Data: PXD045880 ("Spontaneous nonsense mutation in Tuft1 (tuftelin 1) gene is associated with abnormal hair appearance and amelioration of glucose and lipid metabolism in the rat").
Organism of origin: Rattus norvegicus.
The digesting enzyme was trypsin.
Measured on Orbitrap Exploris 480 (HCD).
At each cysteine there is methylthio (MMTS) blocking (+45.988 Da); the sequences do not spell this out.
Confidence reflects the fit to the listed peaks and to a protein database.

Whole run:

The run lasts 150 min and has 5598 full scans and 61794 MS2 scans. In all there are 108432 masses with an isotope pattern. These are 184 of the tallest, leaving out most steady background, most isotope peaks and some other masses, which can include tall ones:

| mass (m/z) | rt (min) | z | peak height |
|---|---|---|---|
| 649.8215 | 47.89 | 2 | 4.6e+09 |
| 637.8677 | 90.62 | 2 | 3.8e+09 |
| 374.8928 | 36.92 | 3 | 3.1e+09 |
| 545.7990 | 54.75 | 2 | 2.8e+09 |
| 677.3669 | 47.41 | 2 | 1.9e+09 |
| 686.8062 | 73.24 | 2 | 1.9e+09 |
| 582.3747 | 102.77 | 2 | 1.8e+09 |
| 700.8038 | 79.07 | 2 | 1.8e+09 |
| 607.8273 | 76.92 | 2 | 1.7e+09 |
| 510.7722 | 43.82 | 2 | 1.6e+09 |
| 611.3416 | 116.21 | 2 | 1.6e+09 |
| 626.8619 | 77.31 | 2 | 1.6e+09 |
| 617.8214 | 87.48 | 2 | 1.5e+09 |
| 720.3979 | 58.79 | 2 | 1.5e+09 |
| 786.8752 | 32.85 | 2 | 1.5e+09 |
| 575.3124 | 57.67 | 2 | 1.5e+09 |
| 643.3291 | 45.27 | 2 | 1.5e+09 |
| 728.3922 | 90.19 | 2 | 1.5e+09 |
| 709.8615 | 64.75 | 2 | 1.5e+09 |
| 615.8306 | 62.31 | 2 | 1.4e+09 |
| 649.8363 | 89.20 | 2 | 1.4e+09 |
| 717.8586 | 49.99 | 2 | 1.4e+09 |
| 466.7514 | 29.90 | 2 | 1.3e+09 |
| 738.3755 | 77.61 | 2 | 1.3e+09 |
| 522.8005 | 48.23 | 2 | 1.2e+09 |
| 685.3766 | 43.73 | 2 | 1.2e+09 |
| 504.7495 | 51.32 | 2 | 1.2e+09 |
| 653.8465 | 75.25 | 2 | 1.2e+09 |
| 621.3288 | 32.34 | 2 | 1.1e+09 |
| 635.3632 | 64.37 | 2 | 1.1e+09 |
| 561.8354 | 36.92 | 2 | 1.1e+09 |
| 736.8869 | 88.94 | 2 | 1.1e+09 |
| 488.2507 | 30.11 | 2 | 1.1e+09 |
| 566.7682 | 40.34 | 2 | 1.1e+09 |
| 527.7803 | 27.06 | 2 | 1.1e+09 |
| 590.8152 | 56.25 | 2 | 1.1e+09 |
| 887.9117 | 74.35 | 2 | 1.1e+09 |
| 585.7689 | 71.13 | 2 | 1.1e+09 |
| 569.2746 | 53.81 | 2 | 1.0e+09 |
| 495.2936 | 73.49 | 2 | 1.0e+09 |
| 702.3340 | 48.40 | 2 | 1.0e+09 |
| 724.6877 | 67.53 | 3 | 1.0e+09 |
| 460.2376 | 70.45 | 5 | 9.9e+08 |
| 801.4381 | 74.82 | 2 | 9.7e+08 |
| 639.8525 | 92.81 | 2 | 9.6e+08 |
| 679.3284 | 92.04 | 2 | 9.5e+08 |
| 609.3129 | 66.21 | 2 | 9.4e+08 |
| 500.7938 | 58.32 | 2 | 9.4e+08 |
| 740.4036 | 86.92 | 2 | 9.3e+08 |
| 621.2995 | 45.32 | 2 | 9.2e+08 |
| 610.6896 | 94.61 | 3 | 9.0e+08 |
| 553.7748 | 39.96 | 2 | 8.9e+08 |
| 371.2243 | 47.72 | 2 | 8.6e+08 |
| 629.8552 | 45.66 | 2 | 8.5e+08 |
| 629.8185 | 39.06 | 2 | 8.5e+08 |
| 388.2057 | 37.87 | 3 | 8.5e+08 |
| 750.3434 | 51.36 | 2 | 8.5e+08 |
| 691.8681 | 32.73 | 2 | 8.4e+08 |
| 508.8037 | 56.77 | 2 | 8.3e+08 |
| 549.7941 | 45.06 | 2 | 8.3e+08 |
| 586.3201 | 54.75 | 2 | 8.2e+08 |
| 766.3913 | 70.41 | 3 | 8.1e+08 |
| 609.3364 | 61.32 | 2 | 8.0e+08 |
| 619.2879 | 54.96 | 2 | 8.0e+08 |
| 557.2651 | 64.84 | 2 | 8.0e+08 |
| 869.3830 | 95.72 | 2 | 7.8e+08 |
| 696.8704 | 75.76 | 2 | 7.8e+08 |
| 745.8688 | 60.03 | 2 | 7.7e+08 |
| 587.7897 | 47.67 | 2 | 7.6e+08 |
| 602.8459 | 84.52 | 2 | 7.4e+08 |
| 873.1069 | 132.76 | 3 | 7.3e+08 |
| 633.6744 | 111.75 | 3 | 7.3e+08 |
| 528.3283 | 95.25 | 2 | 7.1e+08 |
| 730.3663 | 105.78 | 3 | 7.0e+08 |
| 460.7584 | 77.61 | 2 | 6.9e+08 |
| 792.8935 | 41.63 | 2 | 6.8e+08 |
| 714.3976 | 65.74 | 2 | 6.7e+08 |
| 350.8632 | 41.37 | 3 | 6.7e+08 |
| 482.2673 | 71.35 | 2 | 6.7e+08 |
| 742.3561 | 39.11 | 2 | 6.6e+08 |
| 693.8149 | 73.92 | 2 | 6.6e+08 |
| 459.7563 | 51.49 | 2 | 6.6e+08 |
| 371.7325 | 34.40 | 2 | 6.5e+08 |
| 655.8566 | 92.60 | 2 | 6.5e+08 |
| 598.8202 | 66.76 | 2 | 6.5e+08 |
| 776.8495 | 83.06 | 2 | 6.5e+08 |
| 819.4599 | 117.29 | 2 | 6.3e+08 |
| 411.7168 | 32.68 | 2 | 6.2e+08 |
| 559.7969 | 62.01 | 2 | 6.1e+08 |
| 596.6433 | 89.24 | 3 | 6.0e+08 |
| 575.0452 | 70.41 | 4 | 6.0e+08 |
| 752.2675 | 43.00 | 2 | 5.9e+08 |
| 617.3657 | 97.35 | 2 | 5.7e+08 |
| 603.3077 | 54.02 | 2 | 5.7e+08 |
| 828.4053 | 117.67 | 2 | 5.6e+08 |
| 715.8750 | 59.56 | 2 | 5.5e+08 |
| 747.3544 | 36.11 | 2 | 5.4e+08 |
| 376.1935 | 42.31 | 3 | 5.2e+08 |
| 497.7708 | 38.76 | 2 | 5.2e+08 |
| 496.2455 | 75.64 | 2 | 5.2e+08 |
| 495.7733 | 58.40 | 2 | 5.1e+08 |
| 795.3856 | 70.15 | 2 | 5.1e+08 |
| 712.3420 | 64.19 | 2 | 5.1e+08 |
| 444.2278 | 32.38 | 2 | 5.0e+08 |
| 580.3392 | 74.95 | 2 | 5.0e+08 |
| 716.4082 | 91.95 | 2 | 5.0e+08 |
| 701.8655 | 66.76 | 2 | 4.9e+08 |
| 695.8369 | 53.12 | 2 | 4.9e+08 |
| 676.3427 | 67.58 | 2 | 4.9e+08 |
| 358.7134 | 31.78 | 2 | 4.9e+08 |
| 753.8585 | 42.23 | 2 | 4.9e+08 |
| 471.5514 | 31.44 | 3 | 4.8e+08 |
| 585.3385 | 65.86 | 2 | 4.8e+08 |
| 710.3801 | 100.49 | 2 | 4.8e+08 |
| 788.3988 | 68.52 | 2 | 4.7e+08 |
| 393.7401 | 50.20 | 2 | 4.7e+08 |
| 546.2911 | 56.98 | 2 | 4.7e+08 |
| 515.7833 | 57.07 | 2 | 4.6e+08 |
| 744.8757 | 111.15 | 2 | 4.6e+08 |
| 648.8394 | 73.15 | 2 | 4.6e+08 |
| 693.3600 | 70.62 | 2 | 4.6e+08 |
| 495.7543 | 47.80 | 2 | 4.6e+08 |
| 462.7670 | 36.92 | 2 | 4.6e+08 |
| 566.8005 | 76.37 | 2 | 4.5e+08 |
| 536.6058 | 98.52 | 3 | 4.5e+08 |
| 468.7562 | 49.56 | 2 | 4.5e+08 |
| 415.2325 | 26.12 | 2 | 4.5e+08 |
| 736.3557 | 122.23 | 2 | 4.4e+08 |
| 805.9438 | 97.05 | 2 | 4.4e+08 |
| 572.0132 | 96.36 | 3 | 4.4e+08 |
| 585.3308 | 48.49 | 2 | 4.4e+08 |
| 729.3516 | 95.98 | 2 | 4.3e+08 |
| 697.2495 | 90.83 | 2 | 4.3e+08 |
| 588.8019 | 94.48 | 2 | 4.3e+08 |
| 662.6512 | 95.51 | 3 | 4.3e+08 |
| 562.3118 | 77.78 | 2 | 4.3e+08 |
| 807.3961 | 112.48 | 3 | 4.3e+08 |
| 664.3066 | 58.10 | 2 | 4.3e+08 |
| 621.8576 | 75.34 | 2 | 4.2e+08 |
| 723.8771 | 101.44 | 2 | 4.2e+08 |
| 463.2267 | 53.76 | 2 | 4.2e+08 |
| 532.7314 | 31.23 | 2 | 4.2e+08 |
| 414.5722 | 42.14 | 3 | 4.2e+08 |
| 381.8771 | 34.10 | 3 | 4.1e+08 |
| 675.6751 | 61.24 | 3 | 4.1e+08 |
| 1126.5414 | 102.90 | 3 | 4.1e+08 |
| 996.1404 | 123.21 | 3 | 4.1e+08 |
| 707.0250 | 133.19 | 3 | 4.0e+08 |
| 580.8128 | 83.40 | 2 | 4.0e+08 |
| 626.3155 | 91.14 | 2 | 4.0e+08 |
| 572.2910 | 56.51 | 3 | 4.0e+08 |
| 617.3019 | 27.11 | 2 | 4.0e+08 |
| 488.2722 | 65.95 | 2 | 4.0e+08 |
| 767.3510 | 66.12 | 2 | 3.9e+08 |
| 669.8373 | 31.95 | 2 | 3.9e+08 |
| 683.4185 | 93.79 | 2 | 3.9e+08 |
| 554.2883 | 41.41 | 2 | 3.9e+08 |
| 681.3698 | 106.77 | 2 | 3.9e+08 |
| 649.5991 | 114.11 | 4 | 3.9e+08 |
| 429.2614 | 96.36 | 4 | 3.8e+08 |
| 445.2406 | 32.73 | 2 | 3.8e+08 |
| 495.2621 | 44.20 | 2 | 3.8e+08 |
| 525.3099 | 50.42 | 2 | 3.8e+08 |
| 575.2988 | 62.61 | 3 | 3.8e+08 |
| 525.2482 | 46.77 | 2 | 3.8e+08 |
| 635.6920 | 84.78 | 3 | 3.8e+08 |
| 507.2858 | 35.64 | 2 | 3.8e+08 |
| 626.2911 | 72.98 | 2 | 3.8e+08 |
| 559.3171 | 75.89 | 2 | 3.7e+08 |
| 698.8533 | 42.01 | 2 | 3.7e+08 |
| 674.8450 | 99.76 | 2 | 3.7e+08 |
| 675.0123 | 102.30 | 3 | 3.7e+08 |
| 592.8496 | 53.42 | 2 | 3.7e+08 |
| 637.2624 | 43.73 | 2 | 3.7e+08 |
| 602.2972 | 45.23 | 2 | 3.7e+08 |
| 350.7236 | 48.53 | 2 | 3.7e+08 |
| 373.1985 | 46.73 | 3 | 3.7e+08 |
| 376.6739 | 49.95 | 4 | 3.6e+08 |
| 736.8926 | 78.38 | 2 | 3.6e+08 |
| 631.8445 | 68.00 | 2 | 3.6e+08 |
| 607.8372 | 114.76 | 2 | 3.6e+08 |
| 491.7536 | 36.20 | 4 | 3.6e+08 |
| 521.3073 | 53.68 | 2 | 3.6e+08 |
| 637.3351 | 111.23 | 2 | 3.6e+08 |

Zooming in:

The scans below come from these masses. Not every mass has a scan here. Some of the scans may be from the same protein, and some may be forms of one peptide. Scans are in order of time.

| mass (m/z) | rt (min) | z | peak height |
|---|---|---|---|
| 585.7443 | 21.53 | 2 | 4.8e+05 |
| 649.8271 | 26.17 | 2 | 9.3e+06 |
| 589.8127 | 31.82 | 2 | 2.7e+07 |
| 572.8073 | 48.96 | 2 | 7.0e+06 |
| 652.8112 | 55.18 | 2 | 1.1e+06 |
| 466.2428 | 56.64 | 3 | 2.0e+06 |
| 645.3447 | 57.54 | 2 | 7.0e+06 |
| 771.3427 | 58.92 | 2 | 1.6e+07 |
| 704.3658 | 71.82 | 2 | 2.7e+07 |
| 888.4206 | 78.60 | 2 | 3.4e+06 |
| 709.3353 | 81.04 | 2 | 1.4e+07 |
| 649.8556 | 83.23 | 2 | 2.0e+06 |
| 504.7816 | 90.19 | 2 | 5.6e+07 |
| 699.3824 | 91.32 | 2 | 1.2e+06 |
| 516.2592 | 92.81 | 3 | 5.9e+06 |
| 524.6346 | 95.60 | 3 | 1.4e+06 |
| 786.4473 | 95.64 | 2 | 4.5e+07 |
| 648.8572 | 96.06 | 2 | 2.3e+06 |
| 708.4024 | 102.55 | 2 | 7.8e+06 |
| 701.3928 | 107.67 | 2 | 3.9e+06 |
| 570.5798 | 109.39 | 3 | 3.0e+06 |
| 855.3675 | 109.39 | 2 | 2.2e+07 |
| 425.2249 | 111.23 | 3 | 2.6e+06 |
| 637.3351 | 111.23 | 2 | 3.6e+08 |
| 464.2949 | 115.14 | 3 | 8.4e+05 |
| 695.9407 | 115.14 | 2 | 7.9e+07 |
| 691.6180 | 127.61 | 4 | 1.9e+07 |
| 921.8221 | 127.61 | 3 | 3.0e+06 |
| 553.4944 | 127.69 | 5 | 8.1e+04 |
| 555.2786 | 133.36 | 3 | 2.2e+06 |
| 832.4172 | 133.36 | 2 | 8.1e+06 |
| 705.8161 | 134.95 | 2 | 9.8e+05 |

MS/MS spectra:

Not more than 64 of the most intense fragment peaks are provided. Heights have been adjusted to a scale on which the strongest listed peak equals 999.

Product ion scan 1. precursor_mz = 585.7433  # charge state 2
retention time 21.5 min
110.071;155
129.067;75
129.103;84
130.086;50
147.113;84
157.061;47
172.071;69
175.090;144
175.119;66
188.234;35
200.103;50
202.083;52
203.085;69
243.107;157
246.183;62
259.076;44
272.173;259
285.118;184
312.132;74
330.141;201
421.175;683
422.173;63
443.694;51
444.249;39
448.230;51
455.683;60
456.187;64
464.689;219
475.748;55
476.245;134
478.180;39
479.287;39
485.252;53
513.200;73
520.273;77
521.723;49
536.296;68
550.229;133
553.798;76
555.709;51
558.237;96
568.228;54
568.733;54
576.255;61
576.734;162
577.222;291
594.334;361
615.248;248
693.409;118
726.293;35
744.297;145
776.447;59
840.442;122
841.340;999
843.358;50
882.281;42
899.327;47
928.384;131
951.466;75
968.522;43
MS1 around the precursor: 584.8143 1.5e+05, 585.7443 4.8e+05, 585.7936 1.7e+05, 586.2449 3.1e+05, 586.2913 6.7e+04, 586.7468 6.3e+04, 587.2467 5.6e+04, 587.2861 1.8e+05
Leading candidate: AGNSPEGHCPR, 0.99
Ions assigned:
y1 175.119
y2 272.173
y3 421.175
y4 558.237
y5 615.248
y6 744.297
y7 841.340
y8 928.384
y8 2+ 464.689
y9 2+ 521.723
y10 2+ 550.229
b2 129.067
b3 243.107
b4 330.141
b9 899.327
y6-H2O 726.293
y8-H2O 2+ 455.683
y8-NH3 2+ 456.187
y9-NH3 2+ 513.200
b4-H2O 312.132
b9-NH3 882.281
p-H2O 2+ 576.734
p-NH3 2+ 577.222
int GN 172.071
int NS 202.083
immonium H 110.071

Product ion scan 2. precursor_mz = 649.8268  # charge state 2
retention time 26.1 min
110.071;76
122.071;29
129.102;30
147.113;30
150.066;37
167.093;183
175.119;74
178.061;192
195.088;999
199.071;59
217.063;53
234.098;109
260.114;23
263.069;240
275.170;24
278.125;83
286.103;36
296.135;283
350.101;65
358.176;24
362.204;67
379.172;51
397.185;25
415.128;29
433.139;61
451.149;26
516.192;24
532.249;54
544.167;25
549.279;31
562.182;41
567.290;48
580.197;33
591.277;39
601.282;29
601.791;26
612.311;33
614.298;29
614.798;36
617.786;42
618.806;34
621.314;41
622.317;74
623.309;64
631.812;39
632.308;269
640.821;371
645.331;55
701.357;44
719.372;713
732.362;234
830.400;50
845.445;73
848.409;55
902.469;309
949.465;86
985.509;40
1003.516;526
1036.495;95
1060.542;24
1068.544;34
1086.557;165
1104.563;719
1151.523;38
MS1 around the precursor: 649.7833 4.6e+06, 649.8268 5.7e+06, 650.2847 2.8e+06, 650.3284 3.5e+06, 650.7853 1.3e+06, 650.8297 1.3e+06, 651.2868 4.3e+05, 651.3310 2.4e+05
Leading candidate: GHTTGLSLNNER, 0.99
Ions assigned:
y1 175.119
y4 532.249
y5 645.331
y6 732.362
y7 845.445
y8 902.469
y9 1003.516
y10 1104.563
y11 2+ 621.314
b2 195.088
b3 296.135
b4 397.185
b6 567.290
y6-NH3 2+ 358.176
y9-H2O 985.509
y10-H2O 1086.557
y11-H2O 2+ 612.311
b3-H2O 278.125
b4-H2O 379.172
b6-H2O 549.279
a2 167.093
p-H2O 2+ 640.821
immonium H 110.071
Further peaks fit a co-eluting peptide: M(+15.99)DSTEPPYSQK/2 at m/z 649.78, with y1 147.113, b2 263.069, y2 275.170, b3 350.101, y3 362.204, b4 451.149, y5 622.317, y6 719.372, y7 848.409, y8 949.465, y9 1036.495, y10 1151.523

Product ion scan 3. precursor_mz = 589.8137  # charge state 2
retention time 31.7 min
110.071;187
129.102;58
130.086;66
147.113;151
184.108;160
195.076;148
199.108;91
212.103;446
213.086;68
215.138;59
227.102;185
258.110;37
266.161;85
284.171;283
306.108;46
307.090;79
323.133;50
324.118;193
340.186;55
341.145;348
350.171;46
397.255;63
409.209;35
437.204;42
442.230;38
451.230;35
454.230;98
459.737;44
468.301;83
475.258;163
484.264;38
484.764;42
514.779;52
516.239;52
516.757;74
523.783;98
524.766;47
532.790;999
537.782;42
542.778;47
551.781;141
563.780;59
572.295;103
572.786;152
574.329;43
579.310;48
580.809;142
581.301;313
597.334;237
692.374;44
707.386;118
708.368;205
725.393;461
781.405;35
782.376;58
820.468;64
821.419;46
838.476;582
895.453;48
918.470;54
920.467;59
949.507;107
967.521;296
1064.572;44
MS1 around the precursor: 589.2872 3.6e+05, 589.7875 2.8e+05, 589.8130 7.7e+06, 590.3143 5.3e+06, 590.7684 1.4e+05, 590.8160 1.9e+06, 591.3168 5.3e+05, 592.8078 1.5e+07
Leading candidate: NPEIQEALHK, 0.99
Ions assigned:
y1 147.113
y2 284.171
y3 397.255
y5 597.334
y6 725.393
y7 838.476
y8 967.521
y8 2+ 484.264
y9 1064.572
y9 2+ 532.790
b2 212.103
b3 341.145
b4 454.230
b8 895.453
b9 2+ 516.757
y1-H2O 129.102
y1-NH3 130.086
y2-H2O 266.161
y6-H2O 707.386
y6-NH3 708.368
y7-H2O 820.468
y8-H2O 949.507
y8-H2O 2+ 475.258
y9-H2O 2+ 523.783
b2-NH3 195.076
b3-H2O 323.133
b3-NH3 324.118
b4-NH3 437.204
a2 184.108
p-H2O 2+ 580.809
p-NH3 2+ 581.301
int PE-CO 199.108
int PE 227.102
int QE 258.110
int PEI 340.186
int IQEA 442.230
int EALH 451.230
immonium H 110.071
y8 2+ iso1 484.764

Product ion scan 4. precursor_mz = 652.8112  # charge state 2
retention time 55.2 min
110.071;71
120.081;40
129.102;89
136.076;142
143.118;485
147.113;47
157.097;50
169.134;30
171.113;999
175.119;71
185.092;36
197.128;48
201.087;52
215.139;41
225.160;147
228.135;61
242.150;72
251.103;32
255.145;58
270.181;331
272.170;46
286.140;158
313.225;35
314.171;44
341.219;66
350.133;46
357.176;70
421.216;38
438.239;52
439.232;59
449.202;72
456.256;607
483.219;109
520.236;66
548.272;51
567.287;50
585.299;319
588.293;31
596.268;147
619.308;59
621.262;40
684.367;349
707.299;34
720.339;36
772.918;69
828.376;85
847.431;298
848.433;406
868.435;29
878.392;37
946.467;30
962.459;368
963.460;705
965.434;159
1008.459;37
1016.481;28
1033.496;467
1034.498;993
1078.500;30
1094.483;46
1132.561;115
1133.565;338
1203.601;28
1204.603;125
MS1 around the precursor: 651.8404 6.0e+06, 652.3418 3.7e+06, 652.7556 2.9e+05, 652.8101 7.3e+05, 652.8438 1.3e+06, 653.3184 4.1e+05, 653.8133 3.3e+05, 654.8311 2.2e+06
Leading candidate: LPEHCIEYVR, 0.90
Ions assigned:
y1 175.119
y6 828.376
y7 965.434
y7 2+ 483.219
y8 1094.483
y9 2+ 596.268
immonium H 110.071
immonium Y 136.076
Further peaks fit a co-eluting peptide: VAVADYVEPSPR/2 at m/z 651.84, with b2 171.113, b3 270.181, y2 272.170, b4 341.219, y4 456.256, y5 585.299, b6 619.308, y6 684.367, y7 847.431, y8 962.459, y9 1033.496, y10 1132.561, y11 1203.601

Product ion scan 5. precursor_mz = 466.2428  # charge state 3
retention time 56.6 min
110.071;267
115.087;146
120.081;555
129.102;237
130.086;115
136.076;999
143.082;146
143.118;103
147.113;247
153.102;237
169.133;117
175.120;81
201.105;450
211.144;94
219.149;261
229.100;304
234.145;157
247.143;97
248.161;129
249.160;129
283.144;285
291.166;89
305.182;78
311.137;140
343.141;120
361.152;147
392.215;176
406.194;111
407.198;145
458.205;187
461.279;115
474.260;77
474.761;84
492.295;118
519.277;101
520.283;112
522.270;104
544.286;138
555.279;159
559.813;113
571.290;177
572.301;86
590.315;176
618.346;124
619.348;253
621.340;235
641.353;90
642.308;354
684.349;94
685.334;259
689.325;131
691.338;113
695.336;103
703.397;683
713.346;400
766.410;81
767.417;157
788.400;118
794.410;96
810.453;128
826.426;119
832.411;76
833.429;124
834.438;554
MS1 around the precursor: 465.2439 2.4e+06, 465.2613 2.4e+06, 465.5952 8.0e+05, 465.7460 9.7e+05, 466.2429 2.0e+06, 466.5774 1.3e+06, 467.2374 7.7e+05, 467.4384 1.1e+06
Leading candidate: MTQPLIASYSASK, 0.99
Ions assigned:
y1 147.113
y2 234.145
y3 305.182
y4 392.215
y5 555.279
y6 642.308
y7 713.346
y8 826.426
b3 361.152
b4 458.205
b5 571.290
y1-H2O 129.102
y1-NH3 130.086
y7-H2O 695.336
b3-H2O 343.141
immonium Y 136.076

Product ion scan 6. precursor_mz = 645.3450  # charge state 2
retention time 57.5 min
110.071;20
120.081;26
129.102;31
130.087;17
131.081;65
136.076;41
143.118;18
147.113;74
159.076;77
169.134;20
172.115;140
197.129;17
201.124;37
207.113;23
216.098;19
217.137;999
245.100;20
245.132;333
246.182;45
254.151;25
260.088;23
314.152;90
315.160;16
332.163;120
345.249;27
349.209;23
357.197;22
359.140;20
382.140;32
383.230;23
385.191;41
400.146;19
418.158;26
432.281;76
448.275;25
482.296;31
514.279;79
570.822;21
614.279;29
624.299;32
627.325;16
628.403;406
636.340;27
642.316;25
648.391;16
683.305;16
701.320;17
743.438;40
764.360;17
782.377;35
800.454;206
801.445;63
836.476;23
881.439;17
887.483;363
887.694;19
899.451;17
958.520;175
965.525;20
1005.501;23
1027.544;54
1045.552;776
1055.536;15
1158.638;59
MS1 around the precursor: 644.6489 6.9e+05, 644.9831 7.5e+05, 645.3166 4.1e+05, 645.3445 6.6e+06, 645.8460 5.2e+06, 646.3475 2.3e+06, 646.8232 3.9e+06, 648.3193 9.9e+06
Leading candidate: MLSASGDPVSVVK, 0.99
Ions assigned:
y1 147.113
y2 246.182
y3 345.249
y4 432.281
y6 628.403
y8 800.454
y9 887.483
y10 958.520
y11 1045.552
y12 1158.638
b2 245.132
b3 332.163
y1-H2O 129.102
y1-NH3 130.087
y11-H2O 1027.544
y11-H2O 2+ 514.279
y12-H2O 2+ 570.822
b3-H2O 314.152
b4-H2O 385.191
a2 217.137
p-H2O 2+ 636.340
int SA-CO 131.081
int SA 159.076
int PV-CO 169.134
int PV 197.129
int LS 201.124
int ASG 216.098
int SGD 260.088
int PVSV 383.230
int PVSVV 482.296

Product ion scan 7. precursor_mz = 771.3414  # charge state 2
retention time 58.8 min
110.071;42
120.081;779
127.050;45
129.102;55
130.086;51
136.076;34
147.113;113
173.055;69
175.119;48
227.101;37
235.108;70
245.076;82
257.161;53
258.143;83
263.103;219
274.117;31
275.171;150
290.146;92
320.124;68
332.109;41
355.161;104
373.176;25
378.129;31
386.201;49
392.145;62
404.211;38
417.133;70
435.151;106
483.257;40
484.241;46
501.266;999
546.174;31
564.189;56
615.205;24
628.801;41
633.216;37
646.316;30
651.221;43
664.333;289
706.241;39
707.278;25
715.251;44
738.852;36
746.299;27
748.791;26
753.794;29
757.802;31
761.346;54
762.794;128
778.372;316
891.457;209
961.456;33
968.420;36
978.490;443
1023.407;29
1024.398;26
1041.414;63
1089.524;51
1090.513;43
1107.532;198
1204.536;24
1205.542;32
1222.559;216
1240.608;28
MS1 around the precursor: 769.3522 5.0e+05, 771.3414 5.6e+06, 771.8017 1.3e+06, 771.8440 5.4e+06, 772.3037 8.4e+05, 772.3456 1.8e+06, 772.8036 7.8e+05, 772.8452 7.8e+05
Leading candidate: GDFDESLNYPEQK, 0.99
Ions assigned:
y1 147.113
y2 275.171
y3 404.211
y4 501.266
y5 664.333
y6 778.372
y7 891.457
y8 978.490
y9 1107.532
y10 1222.559
b2 173.055
b3 320.124
b4 435.151
b5 564.189
b6 651.221
b9 1041.414
y1-H2O 129.102
y1-NH3 130.086
y2-H2O 257.161
y2-NH3 258.143
y3-H2O 386.201
y4-H2O 483.257
y4-NH3 484.241
y5-H2O 646.316
y6-NH3 761.346
y8-NH3 961.456
y9-H2O 1089.524
y9-NH3 1090.513
y10-NH3 1205.542
b6-H2O 633.216
b7-H2O 746.299
b9-H2O 1023.407
b9-NH3 1024.398
int PE 227.101
int DF-CO 235.108
int DE 245.076
int DF 263.103
int DES 332.109
int PEQ 355.161
int DFD 378.129
int FDE 392.145
immonium F 120.081
immonium Y 136.076

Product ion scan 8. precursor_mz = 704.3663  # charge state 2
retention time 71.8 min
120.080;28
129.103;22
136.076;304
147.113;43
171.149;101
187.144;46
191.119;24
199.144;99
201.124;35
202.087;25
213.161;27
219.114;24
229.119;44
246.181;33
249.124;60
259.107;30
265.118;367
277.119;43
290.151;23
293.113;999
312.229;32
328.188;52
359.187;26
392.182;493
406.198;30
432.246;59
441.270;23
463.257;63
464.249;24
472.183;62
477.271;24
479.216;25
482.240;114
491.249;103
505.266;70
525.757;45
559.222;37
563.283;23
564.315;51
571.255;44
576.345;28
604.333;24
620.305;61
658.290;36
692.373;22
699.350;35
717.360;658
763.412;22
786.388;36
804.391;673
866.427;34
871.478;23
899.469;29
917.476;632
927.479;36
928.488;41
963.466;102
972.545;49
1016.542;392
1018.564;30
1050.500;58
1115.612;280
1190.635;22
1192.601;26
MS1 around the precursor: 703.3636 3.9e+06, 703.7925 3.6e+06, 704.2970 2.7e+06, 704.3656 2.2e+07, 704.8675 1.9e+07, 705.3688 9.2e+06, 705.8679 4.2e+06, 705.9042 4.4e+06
Leading candidate: YEVVLSPGMGEVK, 0.99
Ions assigned:
y1 147.113
y2 246.181
y4 432.246
y5 563.283
y6 620.305
y7 717.360
y7 2+ 359.187
y8 804.391
y9 917.476
y10 1016.542
y11 1115.612
b2 293.113
b3 392.182
b4 491.249
b5 604.333
y1-H2O 129.103
y7-H2O 699.350
y8-H2O 786.388
y9-H2O 899.469
a2 265.118
a4 463.257
int VV-CO 171.149
int VV 199.144
int LS 201.124
int VL 213.161
int EV 229.119
int VVL 312.229
int EVV 328.188
int EVVL 441.270
int PGMGE 472.183
int PGMGEV 571.255
immonium Y 136.076

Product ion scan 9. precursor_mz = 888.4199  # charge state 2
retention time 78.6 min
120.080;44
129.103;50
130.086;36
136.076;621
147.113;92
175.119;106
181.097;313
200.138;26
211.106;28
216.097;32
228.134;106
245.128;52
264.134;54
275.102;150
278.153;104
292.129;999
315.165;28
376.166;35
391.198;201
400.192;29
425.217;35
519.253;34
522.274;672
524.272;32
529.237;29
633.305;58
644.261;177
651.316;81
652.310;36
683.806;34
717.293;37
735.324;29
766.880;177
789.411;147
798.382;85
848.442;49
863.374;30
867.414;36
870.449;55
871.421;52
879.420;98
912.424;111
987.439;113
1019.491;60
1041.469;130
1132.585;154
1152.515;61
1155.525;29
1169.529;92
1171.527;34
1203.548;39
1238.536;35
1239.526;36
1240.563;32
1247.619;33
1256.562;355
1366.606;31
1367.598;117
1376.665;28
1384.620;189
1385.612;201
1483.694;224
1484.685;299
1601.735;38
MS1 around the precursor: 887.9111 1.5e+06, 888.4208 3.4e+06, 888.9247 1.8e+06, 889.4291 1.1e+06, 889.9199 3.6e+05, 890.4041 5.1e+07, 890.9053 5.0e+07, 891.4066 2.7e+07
Leading candidate: AGDREDITEPAICALR, 0.90
Ions assigned:
y1 175.119
y7 789.411
y9 1019.491
y10 1132.585
y11 1247.619
y12 1376.665
y13 2+ 766.880
b4 400.192
b5 529.237
b6 644.261
b9 987.439
b11 1155.525
b15 1601.735
a3 216.097
p-H2O 2+ 879.420
Further peaks fit a co-eluting peptide: YQVQSQENFEPFMK/2 at m/z 887.91, with y1 147.113, y2 278.153, b2 292.129, b3 391.198, b4 519.253, y4 522.274, y5 651.316, y6 798.382, y7 912.424, y8 1041.469, y9 1169.529, y10 1256.562, y11 1384.620, y12 1483.694

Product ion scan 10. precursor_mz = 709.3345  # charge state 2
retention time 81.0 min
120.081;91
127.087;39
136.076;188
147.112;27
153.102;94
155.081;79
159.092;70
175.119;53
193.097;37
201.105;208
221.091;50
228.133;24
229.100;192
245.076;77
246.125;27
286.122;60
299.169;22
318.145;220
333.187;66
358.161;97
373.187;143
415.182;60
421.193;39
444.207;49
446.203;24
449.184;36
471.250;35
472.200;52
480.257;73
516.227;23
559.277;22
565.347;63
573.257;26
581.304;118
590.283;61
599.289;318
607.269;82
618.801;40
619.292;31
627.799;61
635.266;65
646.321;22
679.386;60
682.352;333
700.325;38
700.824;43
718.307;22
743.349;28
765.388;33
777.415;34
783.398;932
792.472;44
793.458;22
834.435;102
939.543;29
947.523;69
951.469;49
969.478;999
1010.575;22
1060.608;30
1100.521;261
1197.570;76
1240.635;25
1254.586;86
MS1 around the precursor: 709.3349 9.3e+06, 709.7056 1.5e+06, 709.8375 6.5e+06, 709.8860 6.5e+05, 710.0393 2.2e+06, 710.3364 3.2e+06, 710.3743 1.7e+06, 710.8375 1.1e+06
Leading candidate: YGPMWTTTFGTR, 0.99
Ions assigned:
y1 175.119
y3 333.187
y4 480.257
y5 581.304
y6 682.352
y7 783.398
y8 969.478
y9 1100.521
y10 1197.570
y10 2+ 599.289
y11 1254.586
y11 2+ 627.799
b2 221.091
b3 318.145
b4 449.184
b5 635.266
y7-H2O 765.388
y8-H2O 951.469
y10-H2O 2+ 590.283
y11-NH3 2+ 619.292
b6-H2O 718.307
a2 193.097
a4 421.193
a5 607.269
p-H2O 2+ 700.325
p-NH3 2+ 700.824
int GP-CO 127.087
int GP 155.081
int PM-CO 201.105
int PM 229.100
int GPM 286.122
int PMW 415.182
int GPMW 472.200
int PMWT 516.227
immonium F 120.081
immonium Y 136.076
immonium W 159.092

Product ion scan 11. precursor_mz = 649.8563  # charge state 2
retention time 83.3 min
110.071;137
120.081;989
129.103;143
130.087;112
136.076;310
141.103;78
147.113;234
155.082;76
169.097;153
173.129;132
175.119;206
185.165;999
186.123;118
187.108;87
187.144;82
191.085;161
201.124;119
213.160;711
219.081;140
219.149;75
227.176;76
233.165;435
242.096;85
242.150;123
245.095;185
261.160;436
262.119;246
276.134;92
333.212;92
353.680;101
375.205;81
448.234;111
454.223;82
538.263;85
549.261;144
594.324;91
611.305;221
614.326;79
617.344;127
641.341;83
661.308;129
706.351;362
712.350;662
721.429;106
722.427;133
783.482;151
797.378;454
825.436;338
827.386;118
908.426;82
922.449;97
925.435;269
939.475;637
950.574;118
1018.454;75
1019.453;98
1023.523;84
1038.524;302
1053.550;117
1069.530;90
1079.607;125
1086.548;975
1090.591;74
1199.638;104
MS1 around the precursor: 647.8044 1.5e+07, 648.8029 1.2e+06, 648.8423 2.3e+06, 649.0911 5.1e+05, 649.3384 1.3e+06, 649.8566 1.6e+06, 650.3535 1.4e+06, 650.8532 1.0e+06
Leading candidate: VLFNITYDSVK, 0.99
Ions assigned:
y1 147.113
y3 333.212
y4 448.234
y5 611.305
y6 712.350
y7 825.436
y8 939.475
y9 1086.548
y10 1199.638
b2 213.160
y1-H2O 129.103
y1-NH3 130.087
y8-NH3 922.449
y9-NH3 1069.530
a2 185.165
p-NH3 2+ 641.341
int SV-H2O 169.097
int SV 187.108
int LF-CO 233.165
int LF 261.160
int FN 262.119
int LFN 375.205
immonium F 120.081
immonium Y 136.076

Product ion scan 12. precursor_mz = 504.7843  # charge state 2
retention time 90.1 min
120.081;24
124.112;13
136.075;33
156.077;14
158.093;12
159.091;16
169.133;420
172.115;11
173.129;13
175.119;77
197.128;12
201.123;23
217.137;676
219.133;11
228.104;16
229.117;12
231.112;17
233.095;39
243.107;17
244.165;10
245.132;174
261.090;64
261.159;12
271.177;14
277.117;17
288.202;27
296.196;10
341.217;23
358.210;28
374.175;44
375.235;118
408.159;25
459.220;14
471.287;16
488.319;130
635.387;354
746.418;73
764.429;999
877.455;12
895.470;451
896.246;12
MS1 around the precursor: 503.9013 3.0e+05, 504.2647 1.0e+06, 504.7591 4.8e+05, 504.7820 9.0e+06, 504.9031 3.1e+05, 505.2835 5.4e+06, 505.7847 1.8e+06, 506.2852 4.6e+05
Leading candidate: IMEFLSLR, 0.99
Ions assigned:
y1 175.119
y2 288.202
y3 375.235
y4 488.319
y5 635.387
y6 764.429
y7 895.470
b2 245.132
b3 374.175
y1-NH3 158.093
y2-NH3 271.177
y3-NH3 358.210
y6-H2O 746.418
y7-H2O 877.455
a2 217.137
int LS-CO 173.129
int LS 201.123
int ME-CO 233.095
int ME 261.090
int FL 261.159
int EF 277.117
int MEF 408.159
immonium F 120.081

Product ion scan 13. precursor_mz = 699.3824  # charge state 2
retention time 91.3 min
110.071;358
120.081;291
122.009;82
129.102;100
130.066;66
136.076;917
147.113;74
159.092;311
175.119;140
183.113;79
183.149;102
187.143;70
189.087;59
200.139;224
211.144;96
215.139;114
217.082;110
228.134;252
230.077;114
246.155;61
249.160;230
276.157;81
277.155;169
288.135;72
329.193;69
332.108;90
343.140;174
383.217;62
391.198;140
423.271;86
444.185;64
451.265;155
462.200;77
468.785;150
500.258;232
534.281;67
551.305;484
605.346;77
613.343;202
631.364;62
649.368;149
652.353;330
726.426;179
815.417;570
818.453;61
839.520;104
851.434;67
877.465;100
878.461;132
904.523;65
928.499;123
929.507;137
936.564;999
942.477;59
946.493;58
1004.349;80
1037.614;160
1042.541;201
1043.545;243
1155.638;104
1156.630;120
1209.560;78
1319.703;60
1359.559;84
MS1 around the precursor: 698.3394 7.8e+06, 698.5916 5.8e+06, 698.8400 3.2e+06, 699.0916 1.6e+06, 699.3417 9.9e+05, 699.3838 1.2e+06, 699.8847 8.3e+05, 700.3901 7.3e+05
Leading candidate: SSWTPLLLGNPGR, 0.99
Ions assigned:
y1 175.119
y3 329.193
y5 500.258
y6 613.343
y7 726.426
y8 839.520
y9 936.564
y9 2+ 468.785
y10 1037.614
b4 462.200
b3-H2O 343.140
b4-H2O 444.185
immonium W 159.092

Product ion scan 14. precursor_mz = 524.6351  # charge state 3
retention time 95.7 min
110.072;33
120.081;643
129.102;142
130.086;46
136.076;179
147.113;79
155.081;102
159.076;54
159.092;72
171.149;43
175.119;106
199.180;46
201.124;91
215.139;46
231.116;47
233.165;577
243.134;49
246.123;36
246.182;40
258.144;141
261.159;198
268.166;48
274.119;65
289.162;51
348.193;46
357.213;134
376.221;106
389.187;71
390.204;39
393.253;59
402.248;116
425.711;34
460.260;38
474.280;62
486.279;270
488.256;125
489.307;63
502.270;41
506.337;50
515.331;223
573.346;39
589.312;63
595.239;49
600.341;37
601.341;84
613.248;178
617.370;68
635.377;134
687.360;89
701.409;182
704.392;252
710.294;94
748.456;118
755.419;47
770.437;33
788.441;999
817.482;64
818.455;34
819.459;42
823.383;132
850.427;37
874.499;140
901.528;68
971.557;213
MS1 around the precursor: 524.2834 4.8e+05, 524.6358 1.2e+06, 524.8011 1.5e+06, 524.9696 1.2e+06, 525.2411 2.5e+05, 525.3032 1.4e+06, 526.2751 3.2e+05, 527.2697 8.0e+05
Leading candidate: TGVVMIPGISQLTQK, 0.99
Ions assigned:
y1 147.113
y3 376.221
y4 489.307
y5 617.370
y6 704.392
y7 817.482
y8 874.499
y9 971.557
y9 2+ 486.279
b2 159.076
b3 258.144
b4 357.213
b5 488.256
b6 601.341
b8 755.419
y1-H2O 129.102
y1-NH3 130.086
y5-NH3 600.341
y6-NH3 687.360
a5 460.260
a6 573.346
int IPG 268.166
Further peaks fit a co-eluting peptide: FLSWILNR/2 at m/z 524.80, with y1 175.119, b2 261.159, y2 289.162, b3 348.193, y3 402.248, y4 515.331, y5 701.409, y6 788.441, y7 901.528

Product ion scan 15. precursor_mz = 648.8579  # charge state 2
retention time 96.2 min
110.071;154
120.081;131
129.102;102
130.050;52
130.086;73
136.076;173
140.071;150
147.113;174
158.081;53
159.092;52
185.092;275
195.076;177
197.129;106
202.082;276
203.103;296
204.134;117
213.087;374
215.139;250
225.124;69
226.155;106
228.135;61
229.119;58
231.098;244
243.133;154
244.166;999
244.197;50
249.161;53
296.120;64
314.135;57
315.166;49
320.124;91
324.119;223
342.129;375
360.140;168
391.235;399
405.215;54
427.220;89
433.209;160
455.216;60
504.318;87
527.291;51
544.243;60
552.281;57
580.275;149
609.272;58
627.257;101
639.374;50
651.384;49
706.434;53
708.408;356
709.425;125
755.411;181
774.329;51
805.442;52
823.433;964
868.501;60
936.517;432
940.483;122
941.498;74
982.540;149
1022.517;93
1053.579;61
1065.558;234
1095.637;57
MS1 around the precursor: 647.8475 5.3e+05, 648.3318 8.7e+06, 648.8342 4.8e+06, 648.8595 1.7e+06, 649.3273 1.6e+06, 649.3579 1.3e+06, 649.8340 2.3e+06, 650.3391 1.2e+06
Leading candidate: SNLNIFQYIGK, 0.90
Ions assigned:
y1 147.113
y2 204.134
y6 755.411
y7 868.501
y8 982.540
y9 1095.637
b2 202.082
b3 315.166
y1-H2O 129.102
y1-NH3 130.086
immonium F 120.081
immonium Y 136.076

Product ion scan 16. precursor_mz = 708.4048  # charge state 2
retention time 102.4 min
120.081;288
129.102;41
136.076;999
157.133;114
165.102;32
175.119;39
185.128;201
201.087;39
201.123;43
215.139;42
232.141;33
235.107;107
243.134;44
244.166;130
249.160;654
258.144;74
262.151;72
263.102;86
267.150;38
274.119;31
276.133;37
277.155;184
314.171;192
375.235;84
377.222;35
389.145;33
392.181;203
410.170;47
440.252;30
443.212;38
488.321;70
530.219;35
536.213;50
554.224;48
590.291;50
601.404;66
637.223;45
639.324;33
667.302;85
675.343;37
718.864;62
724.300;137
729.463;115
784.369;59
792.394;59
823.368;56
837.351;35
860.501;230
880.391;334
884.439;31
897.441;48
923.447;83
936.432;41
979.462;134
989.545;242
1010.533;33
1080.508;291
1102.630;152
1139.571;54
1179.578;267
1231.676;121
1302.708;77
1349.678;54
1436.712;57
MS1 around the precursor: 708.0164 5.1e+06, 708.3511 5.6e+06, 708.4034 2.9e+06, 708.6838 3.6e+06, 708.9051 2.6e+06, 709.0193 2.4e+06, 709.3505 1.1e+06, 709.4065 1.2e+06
Leading candidate: IAELEMQLLLSR, 0.99
Ions assigned:
y1 175.119
y2 262.151
y3 375.235
y4 488.321
y5 601.404
y6 729.463
y7 860.501
y8 989.545
y9 1102.630
y10 1231.676
y11 1302.708
b2 185.128
b3 314.171
a2 157.133
int AELE 443.212

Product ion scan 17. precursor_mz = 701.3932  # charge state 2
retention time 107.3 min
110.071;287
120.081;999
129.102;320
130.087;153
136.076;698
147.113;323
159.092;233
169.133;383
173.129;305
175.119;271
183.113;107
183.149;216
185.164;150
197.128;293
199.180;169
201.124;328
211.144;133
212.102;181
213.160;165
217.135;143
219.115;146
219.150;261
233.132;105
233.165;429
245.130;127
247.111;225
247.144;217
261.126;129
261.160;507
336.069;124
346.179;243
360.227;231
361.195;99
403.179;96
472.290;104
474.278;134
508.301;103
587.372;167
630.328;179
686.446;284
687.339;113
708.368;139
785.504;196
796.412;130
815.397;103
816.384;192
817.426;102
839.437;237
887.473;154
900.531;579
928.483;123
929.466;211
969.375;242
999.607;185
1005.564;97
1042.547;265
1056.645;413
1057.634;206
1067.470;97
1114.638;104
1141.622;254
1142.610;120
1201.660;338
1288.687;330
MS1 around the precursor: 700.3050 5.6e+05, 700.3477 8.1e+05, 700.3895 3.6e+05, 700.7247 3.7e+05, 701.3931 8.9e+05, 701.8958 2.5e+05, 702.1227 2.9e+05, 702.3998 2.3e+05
Leading candidate: ISSDVDVVLLWR, 0.99
Ions assigned:
y1 175.119
y2 361.195
y3 474.278
y4 587.372
y5 686.446
y6 785.504
y7 900.531
y8 999.607
y9 1114.638
y10 1201.660
y11 1288.687
b2 201.124
b4 403.179
b9 928.483
b2-H2O 183.113
a2 173.129
immonium W 159.092

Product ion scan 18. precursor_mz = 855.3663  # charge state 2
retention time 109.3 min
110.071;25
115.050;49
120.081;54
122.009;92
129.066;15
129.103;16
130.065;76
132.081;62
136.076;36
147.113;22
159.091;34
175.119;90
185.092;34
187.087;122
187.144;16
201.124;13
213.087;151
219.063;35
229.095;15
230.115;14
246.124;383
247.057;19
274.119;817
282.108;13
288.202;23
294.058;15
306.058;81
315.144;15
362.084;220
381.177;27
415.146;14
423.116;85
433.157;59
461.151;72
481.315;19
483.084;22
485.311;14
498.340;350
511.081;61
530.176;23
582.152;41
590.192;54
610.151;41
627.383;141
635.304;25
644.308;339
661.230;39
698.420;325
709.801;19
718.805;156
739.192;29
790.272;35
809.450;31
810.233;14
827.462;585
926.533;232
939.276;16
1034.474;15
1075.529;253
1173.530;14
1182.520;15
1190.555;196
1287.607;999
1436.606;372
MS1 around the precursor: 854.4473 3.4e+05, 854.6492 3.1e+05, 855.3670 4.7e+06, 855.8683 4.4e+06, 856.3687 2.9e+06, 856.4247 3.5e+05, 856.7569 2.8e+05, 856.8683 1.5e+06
Leading candidate: SWCPDCVEAEPIIR, 0.99
Ions assigned:
y1 175.119
y2 288.202
y4 498.340
y5 627.383
y6 698.420
y7 827.462
y8 926.533
y9 1075.529
y10 1190.555
y11 1287.607
y11 2+ 644.308
y12 1436.606
y12 2+ 718.805
b2 274.119
b3 423.116
y4-NH3 481.315
y7-H2O 809.450
y10-NH3 1173.530
y11-H2O 2+ 635.304
y12-H2O 2+ 709.801
a2 246.124
int PD-CO 185.092
int PD 213.087
int CP-CO 219.063
int CP 247.057
int CPD 362.084
int PDCV 461.151
int CPDC 511.081
int PDCVE 590.192
int PDCVEA 661.230
immonium W 159.091

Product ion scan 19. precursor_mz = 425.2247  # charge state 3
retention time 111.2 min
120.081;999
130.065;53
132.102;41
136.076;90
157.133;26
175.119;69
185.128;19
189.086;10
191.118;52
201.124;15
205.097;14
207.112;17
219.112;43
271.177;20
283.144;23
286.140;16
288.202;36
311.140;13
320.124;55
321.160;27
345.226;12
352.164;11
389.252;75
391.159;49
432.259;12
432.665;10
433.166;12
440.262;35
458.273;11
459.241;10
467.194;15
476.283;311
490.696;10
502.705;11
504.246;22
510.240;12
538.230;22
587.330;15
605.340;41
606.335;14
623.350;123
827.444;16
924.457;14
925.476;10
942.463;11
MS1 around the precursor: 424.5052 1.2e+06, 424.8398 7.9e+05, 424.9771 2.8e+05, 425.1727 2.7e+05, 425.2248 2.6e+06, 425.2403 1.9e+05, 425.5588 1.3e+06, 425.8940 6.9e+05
Leading candidate: FALDGFFSTIR, 0.99
Ions assigned:
y1 175.119
y2 288.202
y3 389.252
y4 476.283
y5 623.350
y7 827.444
y8 942.463
b2 219.112
b5 504.246
y2-NH3 271.177
y4-H2O 458.273
y5-H2O 605.340
y8-H2O 924.457
a2 191.118
int AL-CO 157.133
int AL 185.128
int ST 189.086
int GF 205.097
int LDG 286.140
int DGF 320.124
int GFF 352.164
int DGFF 467.194
immonium F 120.081

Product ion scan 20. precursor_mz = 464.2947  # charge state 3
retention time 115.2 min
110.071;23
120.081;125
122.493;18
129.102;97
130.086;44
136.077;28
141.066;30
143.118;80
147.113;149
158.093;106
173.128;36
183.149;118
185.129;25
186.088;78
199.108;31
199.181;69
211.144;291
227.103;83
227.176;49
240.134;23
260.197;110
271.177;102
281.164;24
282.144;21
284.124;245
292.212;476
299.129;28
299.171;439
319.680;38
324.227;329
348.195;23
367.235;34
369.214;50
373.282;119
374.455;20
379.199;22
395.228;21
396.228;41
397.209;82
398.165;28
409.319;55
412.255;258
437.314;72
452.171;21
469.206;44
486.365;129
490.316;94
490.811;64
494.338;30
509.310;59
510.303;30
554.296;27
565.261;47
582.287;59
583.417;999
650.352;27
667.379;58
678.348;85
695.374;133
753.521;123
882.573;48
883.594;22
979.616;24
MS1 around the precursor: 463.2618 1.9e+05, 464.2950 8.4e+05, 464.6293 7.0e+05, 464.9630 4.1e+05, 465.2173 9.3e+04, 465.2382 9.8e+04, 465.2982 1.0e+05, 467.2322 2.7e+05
Leading candidate: NALLPEGIPLLLK, 0.99
Ions assigned:
y1 147.113
y2 260.197
y3 373.282
y4 486.365
y5 583.417
y5 2+ 292.212
y7 753.521
y8 882.573
y9 979.616
y9 2+ 490.316
b2 186.088
b3 299.171
b4 412.255
b5 509.310
b7 695.374
y1-H2O 129.102
y1-NH3 130.086
b3-H2O 281.164
b3-NH3 282.144
b4-NH3 395.228
b7-NH3 678.348
a2 158.093
a3 271.177
a7 667.379
int LP-CO 183.149
int AL 185.129
int PE-CO 199.108
int LL-CO 199.181
int LP 211.144
int PE 227.103
int LL 227.176
int PEG 284.124
int LLP 324.227
int LPEG 397.209
int IPLL 437.314

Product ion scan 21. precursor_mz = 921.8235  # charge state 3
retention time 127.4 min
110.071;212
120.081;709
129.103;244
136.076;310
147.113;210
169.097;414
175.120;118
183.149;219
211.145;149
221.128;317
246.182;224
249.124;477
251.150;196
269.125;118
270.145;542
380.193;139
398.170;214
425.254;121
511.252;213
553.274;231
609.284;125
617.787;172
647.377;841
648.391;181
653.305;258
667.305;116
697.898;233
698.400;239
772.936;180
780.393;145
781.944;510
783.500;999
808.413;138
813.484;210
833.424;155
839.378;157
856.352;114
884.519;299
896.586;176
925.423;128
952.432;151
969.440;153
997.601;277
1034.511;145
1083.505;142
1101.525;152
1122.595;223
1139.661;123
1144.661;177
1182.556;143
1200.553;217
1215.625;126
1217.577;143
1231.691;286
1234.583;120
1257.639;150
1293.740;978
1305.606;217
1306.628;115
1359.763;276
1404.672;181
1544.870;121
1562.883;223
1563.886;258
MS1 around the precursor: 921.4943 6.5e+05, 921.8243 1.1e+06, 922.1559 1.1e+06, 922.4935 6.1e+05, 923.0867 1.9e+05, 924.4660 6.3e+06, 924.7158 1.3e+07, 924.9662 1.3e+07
Leading candidate: HLEPENLSNAEAVQSFLAFIQHLR, 0.90
Ions assigned:
y1 175.120
y3 425.254
y6 813.484
y7 884.519
y8 997.601
y9 1144.661
y10 1231.691
y11 1359.763
b2 251.150
b3 380.193
b7 833.424
b10 2+ 553.274
b11 1234.583
b11 2+ 617.787
b12 1305.606
b12 2+ 653.305
b13 1404.672
b11-NH3 2+ 609.284
immonium H 110.071
immonium F 120.081

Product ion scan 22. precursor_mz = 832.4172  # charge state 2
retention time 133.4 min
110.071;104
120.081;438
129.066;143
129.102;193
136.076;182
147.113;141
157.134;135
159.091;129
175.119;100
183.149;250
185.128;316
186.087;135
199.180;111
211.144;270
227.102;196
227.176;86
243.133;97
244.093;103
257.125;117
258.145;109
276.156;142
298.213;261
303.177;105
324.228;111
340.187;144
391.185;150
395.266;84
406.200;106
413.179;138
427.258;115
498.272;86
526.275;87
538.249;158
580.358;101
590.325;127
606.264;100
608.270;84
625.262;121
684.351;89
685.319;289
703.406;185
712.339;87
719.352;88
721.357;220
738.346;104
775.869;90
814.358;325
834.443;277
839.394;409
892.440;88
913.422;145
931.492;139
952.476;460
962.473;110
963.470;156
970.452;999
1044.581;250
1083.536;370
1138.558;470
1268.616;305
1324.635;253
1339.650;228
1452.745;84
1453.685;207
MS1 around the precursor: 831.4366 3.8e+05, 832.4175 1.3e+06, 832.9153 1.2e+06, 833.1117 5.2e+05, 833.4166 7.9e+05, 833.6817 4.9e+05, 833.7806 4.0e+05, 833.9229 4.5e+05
Leading candidate: LPEWWLTIVACMR, 0.99
Ions assigned:
y1 175.119
y5 625.262
y6 738.346
y7 839.394
y8 952.476
y9 1138.558
y10 1324.635
y11 1453.685
y12 2+ 775.869
b2 211.144
b3 340.187
b5 712.339
a2 183.149
a5 684.351
int PEW 413.179
immonium W 159.091

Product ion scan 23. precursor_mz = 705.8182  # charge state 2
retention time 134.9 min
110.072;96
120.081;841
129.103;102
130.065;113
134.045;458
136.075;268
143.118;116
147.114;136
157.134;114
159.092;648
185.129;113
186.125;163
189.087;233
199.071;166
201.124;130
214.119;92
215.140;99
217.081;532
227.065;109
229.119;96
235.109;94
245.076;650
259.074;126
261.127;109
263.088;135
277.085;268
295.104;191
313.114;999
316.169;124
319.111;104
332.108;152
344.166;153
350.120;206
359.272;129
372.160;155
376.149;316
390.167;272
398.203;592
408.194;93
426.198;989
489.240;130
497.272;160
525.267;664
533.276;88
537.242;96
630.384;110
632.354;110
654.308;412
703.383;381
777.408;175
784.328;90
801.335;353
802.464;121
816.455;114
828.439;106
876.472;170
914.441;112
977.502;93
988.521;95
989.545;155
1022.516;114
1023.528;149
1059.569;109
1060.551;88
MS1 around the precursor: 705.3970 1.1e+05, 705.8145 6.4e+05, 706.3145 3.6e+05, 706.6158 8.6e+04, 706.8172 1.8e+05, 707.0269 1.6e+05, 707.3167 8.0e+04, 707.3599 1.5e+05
Leading candidate: (-17.03)-QSNLVEM(+15.99)IFSED, 0.90
Ions assigned:
y1 134.045
y2 263.088
y3 350.120
b2 199.071
b3 313.114
b4 426.198
b5 525.267
b6 654.308
y2-H2O 245.076
y3-H2O 332.108
b3-H2O 295.104
a4 398.203
a5 497.272
int SE-CO 189.087
int VE-CO 201.124
int SE 217.081
int VE 229.119
int FS 235.109
int EM(+15.99)-H2O 259.074
int M(+15.99)I 261.127
int EM(+15.99) 277.085
int EM(+15.99)I-H2O 372.160
int EM(+15.99)I 390.167
int M(+15.99)IF 408.194
int LVEM(+15.99) 489.240
immonium F 120.081

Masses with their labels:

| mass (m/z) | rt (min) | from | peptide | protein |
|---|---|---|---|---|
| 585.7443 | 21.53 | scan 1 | AGNSPEGHCPR | Eefsec |
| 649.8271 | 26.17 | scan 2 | GHTTGLSLNNER | Mttp |
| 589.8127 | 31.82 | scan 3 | NPEIQEALHK | Cyp27a1 |
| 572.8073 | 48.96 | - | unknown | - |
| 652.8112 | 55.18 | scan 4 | LPEHCIEYVR | Uba3 |
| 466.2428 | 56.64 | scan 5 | MTQPLIASYSASK | Hsd11b1 |
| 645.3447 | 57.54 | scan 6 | MLSASGDPVSVVK | Mttp |
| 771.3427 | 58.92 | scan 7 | GDFDESLNYPEQK | Vps29 |
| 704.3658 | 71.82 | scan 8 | YEVVLSPGMGEVK | Cyp27a1 |
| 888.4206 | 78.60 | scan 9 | AGDREDITEPAICALR | Ctnnb1 |
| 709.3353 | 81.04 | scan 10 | YGPMWTTTFGTR | Cyp27a1 |
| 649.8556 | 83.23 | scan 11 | VLFNITYDSVK | Ric8a |
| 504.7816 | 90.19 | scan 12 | IMEFLSLR | Hsd11b1 |
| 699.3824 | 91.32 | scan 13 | SSWTPLLLGNPGR | Hsd11b1 |
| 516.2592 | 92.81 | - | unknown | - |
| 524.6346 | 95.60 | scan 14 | TGVVMIPGISQLTQK | Acsm5 |
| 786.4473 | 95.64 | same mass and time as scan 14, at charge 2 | TGVVMIPGISQLTQK | Acsm5 |
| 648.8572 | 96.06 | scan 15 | SNLNIFQYIGK | Mttp |
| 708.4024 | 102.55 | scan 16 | IAELEMQLLLSR | Cyp27a1 |
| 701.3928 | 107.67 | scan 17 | ISSDVDVVLLWR | Mttp |
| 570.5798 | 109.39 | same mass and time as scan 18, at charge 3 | SWCPDCVEAEPIIR | Txndc17 |
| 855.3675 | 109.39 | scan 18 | SWCPDCVEAEPIIR | Txndc17 |
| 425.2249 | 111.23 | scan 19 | FALDGFFSTIR | Hsd11b1 |
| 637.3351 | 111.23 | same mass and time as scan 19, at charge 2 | FALDGFFSTIR | Hsd11b1 |
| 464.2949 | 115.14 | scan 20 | NALLPEGIPLLLK | Mttp |
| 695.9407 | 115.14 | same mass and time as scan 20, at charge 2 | NALLPEGIPLLLK | Mttp |
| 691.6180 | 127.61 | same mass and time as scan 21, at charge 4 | HLEPENLSNAEAVQSFLAFIQHLR | Mttp |
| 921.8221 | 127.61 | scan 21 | HLEPENLSNAEAVQSFLAFIQHLR | Mttp |
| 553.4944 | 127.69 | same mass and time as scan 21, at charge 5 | HLEPENLSNAEAVQSFLAFIQHLR | Mttp |
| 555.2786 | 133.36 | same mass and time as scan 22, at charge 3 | LPEWWLTIVACMR | Acsm5 |
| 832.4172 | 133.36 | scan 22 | LPEWWLTIVACMR | Acsm5 |
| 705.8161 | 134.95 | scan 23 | (-17.03)-QSNLVEM(+15.99)IFSED | Txndc17 |

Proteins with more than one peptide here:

- Scans 2, 6, 15, 17, 20 and 21: 6 peptides of Microsomal triglyceride transfer protein large subunit (Mttp, D4A1W8). These scans cover residues 21-32, 59-70, 314-337, 479-491, 646-656 and 717-729 of its 896 residues.
- Scans 3, 8, 10 and 16: 4 peptides of Sterol 26-hydroxylase, mitochondrial (Cyp27a1, P17178). These scans cover residues 94-105, 356-365, 484-495 and 500-512 of its 533 residues.
- Scans 5, 12, 13 and 19: 4 peptides of 11-beta-hydroxysteroid dehydrogenase 1 (Hsd11b1, P16232). These scans cover residues 171-194, 257-269 and 271-278 of its 288 residues.
- Scans 14 and 22: 2 peptides of Acyl-coenzyme A synthetase ACSM5, mitochondrial (Acsm5, Q6AYT9). These scans cover residues 124-151 of its 578 residues.
- Scans 18 and 23: 2 peptides of Thioredoxin domain-containing protein 17 (Txndc17, B0K010). These scans cover residues 41-54 and 112-123 of its 123 residues.